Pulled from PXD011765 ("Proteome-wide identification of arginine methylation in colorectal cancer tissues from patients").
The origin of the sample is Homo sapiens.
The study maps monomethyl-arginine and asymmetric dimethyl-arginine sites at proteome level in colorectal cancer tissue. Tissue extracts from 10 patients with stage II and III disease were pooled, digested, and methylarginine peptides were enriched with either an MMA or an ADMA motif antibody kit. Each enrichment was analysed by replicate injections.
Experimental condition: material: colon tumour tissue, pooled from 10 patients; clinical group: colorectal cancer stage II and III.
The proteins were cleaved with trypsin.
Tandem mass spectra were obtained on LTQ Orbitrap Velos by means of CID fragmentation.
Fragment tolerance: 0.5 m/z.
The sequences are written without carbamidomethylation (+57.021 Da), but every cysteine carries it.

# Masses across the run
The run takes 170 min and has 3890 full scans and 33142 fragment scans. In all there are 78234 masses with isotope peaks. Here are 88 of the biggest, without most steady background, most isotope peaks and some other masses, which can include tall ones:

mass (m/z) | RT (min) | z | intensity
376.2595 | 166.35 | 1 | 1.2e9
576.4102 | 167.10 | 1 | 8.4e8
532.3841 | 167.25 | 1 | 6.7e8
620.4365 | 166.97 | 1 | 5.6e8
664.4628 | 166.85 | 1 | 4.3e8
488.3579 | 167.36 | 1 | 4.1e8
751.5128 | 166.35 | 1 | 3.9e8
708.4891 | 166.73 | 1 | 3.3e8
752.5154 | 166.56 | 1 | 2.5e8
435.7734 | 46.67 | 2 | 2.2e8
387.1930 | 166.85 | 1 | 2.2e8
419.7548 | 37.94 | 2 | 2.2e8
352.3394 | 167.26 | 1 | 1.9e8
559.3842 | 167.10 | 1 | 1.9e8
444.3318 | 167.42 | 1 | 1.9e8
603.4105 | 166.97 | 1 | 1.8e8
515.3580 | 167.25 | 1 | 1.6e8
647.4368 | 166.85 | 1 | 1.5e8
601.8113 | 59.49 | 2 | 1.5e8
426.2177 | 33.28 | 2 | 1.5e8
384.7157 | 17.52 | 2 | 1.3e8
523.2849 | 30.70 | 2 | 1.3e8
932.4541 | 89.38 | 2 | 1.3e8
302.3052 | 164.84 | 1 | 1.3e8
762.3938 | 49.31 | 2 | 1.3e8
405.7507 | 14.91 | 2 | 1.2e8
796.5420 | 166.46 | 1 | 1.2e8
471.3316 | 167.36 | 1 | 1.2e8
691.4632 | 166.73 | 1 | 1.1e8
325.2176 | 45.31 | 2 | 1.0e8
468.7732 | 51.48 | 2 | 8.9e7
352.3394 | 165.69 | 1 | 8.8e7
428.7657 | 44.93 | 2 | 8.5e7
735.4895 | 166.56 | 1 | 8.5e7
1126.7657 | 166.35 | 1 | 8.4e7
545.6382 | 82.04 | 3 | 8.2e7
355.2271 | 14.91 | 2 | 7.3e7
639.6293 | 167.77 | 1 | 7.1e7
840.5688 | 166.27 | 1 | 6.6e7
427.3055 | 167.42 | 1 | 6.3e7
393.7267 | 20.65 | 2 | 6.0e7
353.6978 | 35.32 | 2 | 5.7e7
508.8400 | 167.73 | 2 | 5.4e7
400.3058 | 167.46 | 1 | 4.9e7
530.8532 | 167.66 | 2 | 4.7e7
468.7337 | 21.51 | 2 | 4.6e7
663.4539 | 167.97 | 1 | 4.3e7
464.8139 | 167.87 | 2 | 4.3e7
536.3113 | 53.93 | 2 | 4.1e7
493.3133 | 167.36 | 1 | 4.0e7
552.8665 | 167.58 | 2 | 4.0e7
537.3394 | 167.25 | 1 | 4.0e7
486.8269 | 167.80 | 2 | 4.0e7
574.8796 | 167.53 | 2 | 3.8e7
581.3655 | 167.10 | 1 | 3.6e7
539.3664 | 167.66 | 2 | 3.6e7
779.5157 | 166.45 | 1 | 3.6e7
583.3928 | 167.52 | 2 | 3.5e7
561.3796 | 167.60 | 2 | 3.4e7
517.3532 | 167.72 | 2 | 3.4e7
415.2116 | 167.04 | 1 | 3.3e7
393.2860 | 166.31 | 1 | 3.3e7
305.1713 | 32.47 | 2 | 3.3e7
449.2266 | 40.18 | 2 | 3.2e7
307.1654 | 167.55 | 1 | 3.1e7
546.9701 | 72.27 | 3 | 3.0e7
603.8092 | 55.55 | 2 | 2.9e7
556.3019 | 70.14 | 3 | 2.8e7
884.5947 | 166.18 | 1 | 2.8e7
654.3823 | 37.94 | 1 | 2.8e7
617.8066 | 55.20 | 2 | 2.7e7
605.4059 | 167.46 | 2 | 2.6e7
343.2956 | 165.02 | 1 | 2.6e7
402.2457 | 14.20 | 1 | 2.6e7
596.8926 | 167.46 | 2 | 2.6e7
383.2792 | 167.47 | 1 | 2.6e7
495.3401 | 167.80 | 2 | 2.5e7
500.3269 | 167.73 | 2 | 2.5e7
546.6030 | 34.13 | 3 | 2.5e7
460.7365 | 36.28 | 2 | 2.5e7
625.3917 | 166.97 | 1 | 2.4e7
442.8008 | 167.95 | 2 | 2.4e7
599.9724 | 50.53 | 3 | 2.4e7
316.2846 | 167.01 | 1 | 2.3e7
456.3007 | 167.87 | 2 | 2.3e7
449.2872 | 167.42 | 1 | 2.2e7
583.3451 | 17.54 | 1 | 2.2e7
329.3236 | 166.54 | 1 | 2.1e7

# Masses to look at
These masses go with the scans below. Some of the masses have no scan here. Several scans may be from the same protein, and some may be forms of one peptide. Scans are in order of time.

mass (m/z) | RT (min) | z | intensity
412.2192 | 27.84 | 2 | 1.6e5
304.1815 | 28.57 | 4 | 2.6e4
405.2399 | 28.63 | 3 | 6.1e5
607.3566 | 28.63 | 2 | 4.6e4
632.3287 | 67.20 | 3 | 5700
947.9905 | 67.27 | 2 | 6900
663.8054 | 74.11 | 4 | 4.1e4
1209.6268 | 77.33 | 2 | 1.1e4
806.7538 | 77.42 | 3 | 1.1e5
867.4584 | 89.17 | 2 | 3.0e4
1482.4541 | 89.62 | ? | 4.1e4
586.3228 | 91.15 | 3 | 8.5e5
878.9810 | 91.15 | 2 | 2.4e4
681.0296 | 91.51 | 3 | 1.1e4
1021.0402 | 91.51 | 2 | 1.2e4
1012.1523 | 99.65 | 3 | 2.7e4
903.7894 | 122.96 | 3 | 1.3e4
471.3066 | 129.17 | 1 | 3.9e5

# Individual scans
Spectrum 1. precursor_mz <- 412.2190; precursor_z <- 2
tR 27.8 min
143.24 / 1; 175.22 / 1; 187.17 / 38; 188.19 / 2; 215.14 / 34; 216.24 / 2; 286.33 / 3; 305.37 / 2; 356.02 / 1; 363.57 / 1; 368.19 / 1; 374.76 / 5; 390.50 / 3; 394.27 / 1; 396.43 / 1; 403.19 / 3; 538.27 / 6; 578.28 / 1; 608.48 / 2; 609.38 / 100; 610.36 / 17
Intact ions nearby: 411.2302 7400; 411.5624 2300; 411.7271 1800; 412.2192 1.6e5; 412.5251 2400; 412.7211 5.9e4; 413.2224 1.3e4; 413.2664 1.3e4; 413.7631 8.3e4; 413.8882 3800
Ranked matches:
* TIAQ[Deamidated]YAR 0.90
From: Glycogen phosphorylase, muscle form (PYGM, P00489, Oryctolagus cuniculus), a common contaminant
Assignments:
y4	538.27
y5	609.38
b2	215.14
b3	286.33
b5	578.28
a2	187.17
precursor-18^2+	403.19
y5 iso1	610.36

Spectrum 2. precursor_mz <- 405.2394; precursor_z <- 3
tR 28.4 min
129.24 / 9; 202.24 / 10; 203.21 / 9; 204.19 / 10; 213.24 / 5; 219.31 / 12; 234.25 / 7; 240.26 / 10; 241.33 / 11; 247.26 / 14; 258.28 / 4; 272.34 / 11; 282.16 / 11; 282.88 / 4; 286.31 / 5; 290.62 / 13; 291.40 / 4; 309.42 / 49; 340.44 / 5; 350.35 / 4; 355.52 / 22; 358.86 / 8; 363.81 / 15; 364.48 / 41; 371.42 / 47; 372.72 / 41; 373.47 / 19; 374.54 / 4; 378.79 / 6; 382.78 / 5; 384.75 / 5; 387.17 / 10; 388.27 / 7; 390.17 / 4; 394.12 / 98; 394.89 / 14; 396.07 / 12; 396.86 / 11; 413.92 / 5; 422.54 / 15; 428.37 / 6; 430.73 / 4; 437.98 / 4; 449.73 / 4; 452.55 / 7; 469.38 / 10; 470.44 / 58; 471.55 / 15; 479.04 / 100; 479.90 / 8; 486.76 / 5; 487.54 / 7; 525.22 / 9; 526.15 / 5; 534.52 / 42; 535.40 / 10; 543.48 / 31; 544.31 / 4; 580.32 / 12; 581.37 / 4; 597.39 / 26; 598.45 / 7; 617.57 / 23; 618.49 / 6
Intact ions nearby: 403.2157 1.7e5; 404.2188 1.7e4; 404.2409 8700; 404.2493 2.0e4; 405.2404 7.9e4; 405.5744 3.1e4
Ranked matches:
* KEPNKFVVPR 0.99
From: Glycogen phosphorylase, muscle form (PYGM, P00489, Oryctolagus cuniculus), a common contaminant
Assignments:
y2	272.34
y3	371.42
y4	470.44
y5	617.57
y5^2+	309.42
y8^2+	479.04
y9^2+	543.48
b2	258.28
b4	469.38
b5	597.39
b6^2+	372.72
b7^2+	422.54
b2-18	240.26
b6-18^2+	363.81
y4 iso1	471.55
b5 iso1	598.45
y5 iso1	618.49

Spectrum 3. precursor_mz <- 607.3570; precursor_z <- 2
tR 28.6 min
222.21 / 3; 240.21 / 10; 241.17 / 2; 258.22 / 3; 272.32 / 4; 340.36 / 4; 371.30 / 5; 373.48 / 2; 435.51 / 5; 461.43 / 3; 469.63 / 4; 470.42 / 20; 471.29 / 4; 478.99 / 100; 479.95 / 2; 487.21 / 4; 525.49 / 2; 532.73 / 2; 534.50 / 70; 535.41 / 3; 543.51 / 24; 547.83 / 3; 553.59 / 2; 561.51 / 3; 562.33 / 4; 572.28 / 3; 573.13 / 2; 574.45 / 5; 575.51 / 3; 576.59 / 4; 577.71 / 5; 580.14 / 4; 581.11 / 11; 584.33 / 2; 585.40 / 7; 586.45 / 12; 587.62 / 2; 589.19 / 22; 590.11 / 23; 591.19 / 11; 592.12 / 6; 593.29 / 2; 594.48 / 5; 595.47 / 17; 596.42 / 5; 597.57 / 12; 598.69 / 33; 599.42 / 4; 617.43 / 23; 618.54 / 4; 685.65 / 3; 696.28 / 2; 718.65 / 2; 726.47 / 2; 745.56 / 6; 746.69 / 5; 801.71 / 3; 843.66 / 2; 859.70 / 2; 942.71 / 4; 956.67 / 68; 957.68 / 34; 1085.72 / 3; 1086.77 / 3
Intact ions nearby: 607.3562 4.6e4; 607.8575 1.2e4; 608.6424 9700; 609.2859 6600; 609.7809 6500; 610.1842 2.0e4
Same neutral mass as scan 2, in a different charge state and at about the same time. The peaks in common include scan 2's b2, b5, y2, y3, y4, y5, y8^2+ and y9^2+.
Ranked matches:
* KEPNKFVVPR 0.99
From: Glycogen phosphorylase, muscle form (PYGM, P00489, Oryctolagus cuniculus), a common contaminant
Assignments:
y2	272.32
y3	371.30
y4	470.42
y5	617.43
y6	745.56
y7	859.70
y8	956.67
y8^2+	478.99
y9	1085.72
y9^2+	543.51
b2	258.22
b5	597.57
b7	843.66
b8	942.71
y9-18^2+	534.50
b2-18	240.21
b6-18	726.47
precursor-18^2+	598.69
y4 iso1	471.29
y5 iso1	618.54
y8 iso1	957.68

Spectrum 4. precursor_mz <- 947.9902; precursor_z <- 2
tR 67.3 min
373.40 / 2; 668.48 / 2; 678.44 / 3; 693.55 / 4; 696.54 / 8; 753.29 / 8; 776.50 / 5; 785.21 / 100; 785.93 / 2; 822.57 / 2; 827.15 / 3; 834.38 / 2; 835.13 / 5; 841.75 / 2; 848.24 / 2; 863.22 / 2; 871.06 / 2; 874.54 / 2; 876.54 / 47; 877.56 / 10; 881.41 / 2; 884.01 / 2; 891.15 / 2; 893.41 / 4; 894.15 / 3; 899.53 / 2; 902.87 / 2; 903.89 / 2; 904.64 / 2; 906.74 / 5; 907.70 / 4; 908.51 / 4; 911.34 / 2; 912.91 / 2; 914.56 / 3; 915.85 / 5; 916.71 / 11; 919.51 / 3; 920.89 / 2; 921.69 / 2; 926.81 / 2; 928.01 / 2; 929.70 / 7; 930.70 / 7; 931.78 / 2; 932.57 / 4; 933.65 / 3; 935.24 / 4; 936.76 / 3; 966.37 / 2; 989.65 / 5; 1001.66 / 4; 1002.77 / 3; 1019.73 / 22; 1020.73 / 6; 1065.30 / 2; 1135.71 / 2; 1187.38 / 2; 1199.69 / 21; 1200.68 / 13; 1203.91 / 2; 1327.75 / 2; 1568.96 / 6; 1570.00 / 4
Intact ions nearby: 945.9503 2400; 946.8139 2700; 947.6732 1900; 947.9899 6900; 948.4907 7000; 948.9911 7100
Ranked matches:
* LGGVPGSQPLLPSGM[Oxidation]DPTR 0.99
From: Single-stranded DNA-binding protein 2 (SSBP2, P81877)
Assignments:
y3	373.40
y8	876.54
y9	989.65
y11	1199.69
y12	1327.75
y15	1568.96
y15^2+	785.21
b8	696.54
b10	906.74
b11	1019.73
b13	1203.91
b8-18	678.44
b9-17	776.50
b11-18	1001.66
a8	668.48
y8 iso1	877.56
b11 iso1	1020.73
y11 iso1	1200.68
y15 iso1	1570.00

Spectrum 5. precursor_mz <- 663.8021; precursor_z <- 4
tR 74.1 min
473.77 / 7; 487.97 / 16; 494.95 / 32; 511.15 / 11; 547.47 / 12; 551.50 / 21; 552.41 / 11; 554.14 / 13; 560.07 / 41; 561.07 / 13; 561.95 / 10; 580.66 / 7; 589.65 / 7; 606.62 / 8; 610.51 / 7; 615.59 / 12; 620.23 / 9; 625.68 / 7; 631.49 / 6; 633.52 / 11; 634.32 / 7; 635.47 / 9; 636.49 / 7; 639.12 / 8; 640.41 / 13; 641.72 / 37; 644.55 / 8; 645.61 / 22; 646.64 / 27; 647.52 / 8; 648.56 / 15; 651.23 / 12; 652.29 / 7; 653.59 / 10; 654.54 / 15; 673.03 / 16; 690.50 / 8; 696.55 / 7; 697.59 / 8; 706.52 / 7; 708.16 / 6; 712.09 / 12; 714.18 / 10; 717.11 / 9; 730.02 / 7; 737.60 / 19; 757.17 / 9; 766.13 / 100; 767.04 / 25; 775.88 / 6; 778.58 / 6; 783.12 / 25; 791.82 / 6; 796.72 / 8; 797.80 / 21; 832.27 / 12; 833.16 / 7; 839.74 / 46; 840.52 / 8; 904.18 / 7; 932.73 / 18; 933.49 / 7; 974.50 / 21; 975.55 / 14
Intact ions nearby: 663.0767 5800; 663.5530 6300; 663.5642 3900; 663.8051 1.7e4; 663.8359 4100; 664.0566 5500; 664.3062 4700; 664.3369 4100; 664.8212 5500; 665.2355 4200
Ranked matches:
* TCLHYLGEFGEDQIYEAHQQGR isolated at M+1 0.40
* TCLHYLGEFGEDQ[Deamidated]IYEAHQQGR 0.15
* TCLHYLGEFGEDQIYEAHQ[Deamidated]QGR 0.15
* TCLHYLGEFGEDQIYEAHQQ[Deamidated]GR 0.15
From: Marginal zone B- and B1-cell-specific protein (MZB1, Q8WU39)
Assignments (first sequence):
y6	696.55
y8^2+	494.95
y11^2+	673.03
y12^2+	737.60
y13^2+	766.13
y14^2+	839.74
y14^3+	560.07
y15^2+	904.18
y16^2+	932.73
b8	974.50
b11^2+	654.54
b12^2+	712.09
b13^2+	775.88
b8 iso1	975.55

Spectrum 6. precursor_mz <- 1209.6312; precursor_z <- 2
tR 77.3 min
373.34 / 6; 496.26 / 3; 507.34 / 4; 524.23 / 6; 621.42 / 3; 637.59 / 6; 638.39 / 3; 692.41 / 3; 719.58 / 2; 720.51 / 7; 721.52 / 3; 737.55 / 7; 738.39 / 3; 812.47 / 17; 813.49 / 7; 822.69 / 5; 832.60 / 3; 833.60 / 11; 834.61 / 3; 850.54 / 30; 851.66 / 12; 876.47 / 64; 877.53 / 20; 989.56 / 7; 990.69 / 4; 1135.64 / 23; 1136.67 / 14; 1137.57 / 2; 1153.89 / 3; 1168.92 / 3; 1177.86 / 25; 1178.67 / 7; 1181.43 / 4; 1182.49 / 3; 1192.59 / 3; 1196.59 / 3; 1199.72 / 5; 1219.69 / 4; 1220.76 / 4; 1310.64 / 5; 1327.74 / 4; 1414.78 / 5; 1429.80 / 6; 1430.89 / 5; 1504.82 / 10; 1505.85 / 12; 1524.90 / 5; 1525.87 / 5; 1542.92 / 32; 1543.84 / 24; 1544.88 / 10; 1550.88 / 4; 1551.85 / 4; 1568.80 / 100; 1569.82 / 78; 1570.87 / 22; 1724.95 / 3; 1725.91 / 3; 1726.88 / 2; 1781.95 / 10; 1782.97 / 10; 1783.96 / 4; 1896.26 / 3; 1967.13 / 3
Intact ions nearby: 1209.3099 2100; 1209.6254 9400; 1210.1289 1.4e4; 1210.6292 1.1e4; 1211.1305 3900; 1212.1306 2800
Compared with scan 4, this peptide measures about 523.28 Da heavier. Shared peaks include that scan's y3, y8, y9, y11, y12 and y15. Moved by the same mass: that scan's b8 to 1219.69 (b13 here), b10 to 1429.80 (b15 here), b11 to 1542.92 (b16 here).
Ranked matches:
* IPNQALGGVPGSQPLLPSGM[Oxidation]DPTR 0.99
From: Single-stranded DNA-binding protein 2 (SSBP2, P81877)
Assignments:
y3	373.34
y6	692.41
y8	876.47
y9	989.56
y11	1199.72
y12	1327.74
y13	1414.78
y15	1568.80
y17	1724.95
y18	1781.95
b5	524.23
b9	850.54
b13	1219.69
b15	1429.80
b16	1542.92
y12-17	1310.64
y15-18	1550.88
b5-17	507.34
b9-18	832.60
b9-17	833.60
b16-18	1524.90
b16-17	1525.87
a5	496.26
a9	822.69
b9 iso1	851.66
y8 iso1	877.53
y9 iso1	990.69
b13 iso1	1220.76
b15 iso1	1430.89
b16 iso1	1543.84
y15 iso1	1569.82
y17 iso1	1725.91
y18 iso1	1782.97

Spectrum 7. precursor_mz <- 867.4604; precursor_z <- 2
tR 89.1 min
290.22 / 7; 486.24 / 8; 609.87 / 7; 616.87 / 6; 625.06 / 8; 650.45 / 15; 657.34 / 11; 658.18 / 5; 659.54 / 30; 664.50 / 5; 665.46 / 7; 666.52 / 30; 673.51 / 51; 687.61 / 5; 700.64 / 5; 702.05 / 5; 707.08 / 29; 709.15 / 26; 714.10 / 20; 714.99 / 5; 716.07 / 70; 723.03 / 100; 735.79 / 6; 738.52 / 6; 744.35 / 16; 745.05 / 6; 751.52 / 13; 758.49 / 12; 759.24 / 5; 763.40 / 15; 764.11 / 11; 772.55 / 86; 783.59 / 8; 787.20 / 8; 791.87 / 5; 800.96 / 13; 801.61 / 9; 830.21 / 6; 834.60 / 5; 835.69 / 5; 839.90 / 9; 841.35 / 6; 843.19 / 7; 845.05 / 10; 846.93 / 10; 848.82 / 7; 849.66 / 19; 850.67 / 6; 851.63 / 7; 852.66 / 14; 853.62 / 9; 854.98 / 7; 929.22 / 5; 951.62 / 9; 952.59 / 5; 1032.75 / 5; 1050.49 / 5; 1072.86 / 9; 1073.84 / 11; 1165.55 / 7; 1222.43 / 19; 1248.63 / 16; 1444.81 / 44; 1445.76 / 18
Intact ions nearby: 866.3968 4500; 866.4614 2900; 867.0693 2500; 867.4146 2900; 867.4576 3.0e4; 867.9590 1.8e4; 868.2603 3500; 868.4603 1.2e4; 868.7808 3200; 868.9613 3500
Ranked matches:
* LITAIGDVVNHDPVVGD 0.99
From: Glycogen phosphorylase, muscle form (PYGM, P00489, Oryctolagus cuniculus), a common contaminant
Assignments:
y3	290.22
y5	486.24
y7	738.52
y9	951.62
y10	1050.49
y11	1165.55
y12	1222.43
b8	783.59
b12	1248.63
b13^2+	673.51
b14	1444.81
b14^2+	723.03
b15^2+	772.55
b16^2+	800.96
y13-18^2+	659.54
b7-18	666.52
y9 iso1	952.59
b14 iso1	1445.76

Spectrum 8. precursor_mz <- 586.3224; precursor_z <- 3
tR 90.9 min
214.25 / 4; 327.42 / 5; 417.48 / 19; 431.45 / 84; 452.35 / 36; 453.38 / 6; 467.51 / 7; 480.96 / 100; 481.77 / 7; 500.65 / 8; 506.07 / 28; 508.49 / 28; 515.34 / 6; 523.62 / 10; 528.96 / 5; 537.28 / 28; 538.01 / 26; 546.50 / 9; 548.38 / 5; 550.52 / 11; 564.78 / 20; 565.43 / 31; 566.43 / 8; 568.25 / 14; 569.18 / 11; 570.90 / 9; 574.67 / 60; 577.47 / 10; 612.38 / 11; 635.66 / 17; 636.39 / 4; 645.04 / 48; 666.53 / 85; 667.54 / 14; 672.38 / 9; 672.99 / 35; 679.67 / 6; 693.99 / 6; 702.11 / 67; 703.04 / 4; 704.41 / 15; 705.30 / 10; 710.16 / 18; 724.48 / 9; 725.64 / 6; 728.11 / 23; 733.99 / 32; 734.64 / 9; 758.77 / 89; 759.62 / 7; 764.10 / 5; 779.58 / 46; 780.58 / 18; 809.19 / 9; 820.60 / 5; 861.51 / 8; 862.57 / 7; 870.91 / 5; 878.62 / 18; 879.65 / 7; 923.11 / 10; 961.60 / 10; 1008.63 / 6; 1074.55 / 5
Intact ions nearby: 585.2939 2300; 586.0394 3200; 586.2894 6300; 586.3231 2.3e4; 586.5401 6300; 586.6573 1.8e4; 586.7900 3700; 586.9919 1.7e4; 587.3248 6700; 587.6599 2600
Ranked matches:
* QLLNCLHVITLYNR 0.99
From: Glycogen phosphorylase, muscle form (PYGM, P00489, Oryctolagus cuniculus), a common contaminant
Assignments:
y3	452.35
y4	565.43
y5	666.53
y6	779.58
y7	878.62
y8^2+	508.49
y9^2+	564.78
y10^2+	645.04
y11^2+	702.11
y12^2+	758.77
y12^3+	506.07
b9^2+	546.50
y4-17	548.38
b5-17	612.38
b6-18	724.48
b8-17	961.60
b8-18^2+	480.96
a2	214.25
a3	327.42
y3 iso1	453.38
y4 iso1	566.43
y5 iso1	667.54
y6 iso1	780.58

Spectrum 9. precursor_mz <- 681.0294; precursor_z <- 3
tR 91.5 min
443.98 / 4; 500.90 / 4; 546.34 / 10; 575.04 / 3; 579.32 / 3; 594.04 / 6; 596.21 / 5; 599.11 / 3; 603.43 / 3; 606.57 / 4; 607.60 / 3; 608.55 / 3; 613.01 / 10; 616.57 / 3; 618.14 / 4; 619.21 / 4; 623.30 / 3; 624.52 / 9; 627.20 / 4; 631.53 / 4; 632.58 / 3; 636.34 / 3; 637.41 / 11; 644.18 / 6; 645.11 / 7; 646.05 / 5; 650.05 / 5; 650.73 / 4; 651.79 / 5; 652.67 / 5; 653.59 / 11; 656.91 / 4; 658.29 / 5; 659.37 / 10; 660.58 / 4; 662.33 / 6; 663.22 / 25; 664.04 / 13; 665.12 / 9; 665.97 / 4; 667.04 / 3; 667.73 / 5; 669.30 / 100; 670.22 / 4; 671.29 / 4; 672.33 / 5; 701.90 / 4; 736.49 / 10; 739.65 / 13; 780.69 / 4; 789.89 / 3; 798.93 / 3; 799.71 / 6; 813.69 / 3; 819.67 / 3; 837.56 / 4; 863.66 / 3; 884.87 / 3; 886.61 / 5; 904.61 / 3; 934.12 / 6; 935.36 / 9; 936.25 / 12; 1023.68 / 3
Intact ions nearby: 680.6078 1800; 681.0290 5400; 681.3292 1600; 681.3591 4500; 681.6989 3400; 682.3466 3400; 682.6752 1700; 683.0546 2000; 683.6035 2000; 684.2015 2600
Ranked matches:
* LPEPVTVTWNSGTLTNGVR 0.85
Assignments:
y5	546.34
y6	659.37
y9	904.61
y12^2+	653.59
b6	637.41
b7	736.49
b8	837.56
b9	1023.68
b11^2+	613.01
b14-18^2+	739.65

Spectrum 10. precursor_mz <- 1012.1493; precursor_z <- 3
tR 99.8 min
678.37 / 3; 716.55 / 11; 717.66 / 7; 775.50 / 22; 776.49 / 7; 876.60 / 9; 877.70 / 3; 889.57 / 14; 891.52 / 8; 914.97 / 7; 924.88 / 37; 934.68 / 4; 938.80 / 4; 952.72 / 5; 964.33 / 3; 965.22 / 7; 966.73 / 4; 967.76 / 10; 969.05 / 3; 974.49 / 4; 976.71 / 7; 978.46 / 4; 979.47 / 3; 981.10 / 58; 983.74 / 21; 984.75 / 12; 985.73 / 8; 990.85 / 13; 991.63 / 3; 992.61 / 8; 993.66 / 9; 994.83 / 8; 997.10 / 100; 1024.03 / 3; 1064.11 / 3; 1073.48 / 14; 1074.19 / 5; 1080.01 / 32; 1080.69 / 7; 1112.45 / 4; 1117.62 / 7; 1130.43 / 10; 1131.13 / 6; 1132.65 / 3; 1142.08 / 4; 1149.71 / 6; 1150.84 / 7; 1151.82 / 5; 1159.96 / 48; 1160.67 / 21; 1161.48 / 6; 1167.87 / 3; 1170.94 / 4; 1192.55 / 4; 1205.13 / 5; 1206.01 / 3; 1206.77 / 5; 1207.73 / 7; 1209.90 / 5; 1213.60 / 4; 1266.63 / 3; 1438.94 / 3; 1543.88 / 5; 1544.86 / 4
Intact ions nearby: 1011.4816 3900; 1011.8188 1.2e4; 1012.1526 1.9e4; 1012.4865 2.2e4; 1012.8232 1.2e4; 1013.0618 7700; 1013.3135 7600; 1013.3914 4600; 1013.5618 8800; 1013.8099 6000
Ranked matches: no confident match

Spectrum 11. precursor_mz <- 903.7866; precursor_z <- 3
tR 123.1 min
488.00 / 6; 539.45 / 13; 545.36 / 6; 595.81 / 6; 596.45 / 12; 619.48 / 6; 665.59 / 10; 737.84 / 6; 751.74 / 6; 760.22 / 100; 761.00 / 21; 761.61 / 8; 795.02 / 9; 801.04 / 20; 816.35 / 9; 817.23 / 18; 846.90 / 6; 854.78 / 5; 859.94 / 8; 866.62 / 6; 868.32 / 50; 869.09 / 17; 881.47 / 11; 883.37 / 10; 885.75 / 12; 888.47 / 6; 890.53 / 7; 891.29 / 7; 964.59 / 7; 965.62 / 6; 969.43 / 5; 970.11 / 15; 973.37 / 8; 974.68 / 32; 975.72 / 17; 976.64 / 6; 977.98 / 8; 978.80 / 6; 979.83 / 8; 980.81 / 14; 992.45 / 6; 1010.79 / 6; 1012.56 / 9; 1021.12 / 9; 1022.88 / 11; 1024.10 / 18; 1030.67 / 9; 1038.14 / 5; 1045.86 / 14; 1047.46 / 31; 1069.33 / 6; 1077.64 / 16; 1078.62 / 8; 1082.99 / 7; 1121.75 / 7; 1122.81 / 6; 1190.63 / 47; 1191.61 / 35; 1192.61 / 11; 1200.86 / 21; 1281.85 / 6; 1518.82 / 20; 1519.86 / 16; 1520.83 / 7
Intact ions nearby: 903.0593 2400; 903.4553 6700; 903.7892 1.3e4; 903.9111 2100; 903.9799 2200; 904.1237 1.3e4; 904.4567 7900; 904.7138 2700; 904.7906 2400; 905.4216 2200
Ranked matches:
* HEPVGVCGQIIPWN[Deamidated]FPLVM[Oxidation]QGWK 0.45
* HEPVGVCGQ[Deamidated]IIPWNFPLVM[Oxidation]QGWK 0.25
* HEPVGVCGQIIPWNFPLVM[Oxidation]QGWK isolated at M+1 0.15
From: Aldehyde dehydrogenase X, mitochondrial (ALDH1B1, P30837)
Assignments (first sequence):
y5	665.59
y8	974.68
y8^2+	488.00
y9	1121.75
y12^2+	760.22
y13^2+	817.23
b6	619.48
b9	964.59
b10	1077.64
b10^2+	539.45
b11	1190.63
b11^2+	595.81
b14^2+	795.02
b15^2+	868.32
y8 iso1	975.72
b10 iso1	1078.62
y9 iso1	1122.81
b11 iso1	1191.61

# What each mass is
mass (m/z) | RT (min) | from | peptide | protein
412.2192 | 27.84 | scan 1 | TIAQ[Deamidated]YAR | PYGM of Oryctolagus cuniculus, a contaminant
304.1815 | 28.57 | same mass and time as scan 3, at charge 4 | KEPNKFVVPR | PYGM of Oryctolagus cuniculus, a contaminant
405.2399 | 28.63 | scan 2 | KEPNKFVVPR | PYGM of Oryctolagus cuniculus, a contaminant
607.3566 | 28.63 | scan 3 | KEPNKFVVPR | PYGM of Oryctolagus cuniculus, a contaminant
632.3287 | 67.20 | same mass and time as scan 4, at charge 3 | LGGVPGSQPLLPSGM[Oxidation]DPTR | SSBP2
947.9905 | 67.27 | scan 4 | LGGVPGSQPLLPSGM[Oxidation]DPTR | SSBP2
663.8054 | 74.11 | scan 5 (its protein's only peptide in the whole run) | TCLHYLGEFGEDQIYEAHQQGR isolated at M+1 (modification uncertain) | MZB1 (rests on one peptide)
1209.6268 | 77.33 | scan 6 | IPNQALGGVPGSQPLLPSGM[Oxidation]DPTR | SSBP2
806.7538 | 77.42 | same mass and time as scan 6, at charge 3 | IPNQALGGVPGSQPLLPSGM[Oxidation]DPTR | SSBP2
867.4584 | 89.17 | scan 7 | LITAIGDVVNHDPVVGD | PYGM of Oryctolagus cuniculus, a contaminant
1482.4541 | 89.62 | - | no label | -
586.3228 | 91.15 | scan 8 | QLLNCLHVITLYNR | PYGM of Oryctolagus cuniculus, a contaminant
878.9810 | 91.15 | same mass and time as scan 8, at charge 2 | QLLNCLHVITLYNR | PYGM of Oryctolagus cuniculus, a contaminant
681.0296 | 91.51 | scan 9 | LPEPVTVTWNSGTLTNGVR | -
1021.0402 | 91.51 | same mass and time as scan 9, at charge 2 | LPEPVTVTWNSGTLTNGVR | -
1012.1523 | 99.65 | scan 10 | no label | -
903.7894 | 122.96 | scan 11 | HEPVGVCGQIIPWN[Deamidated]FPLVM[Oxidation]QGWK (modification uncertain) | ALDH1B1
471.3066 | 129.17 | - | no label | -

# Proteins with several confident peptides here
- Scans 1, 2, 3, 7 and 8: 4 peptides of Glycogen phosphorylase, muscle form (PYGM, P00489, Oryctolagus cuniculus), a common contaminant. These scans cover residues 577-590, 593-602, 623-639 and 817-823 of its 843 residues.
- Scans 4 and 6: 2 peptides of Single-stranded DNA-binding protein 2 (SSBP2, P81877). These scans cover residues 141-164 of its 361 residues.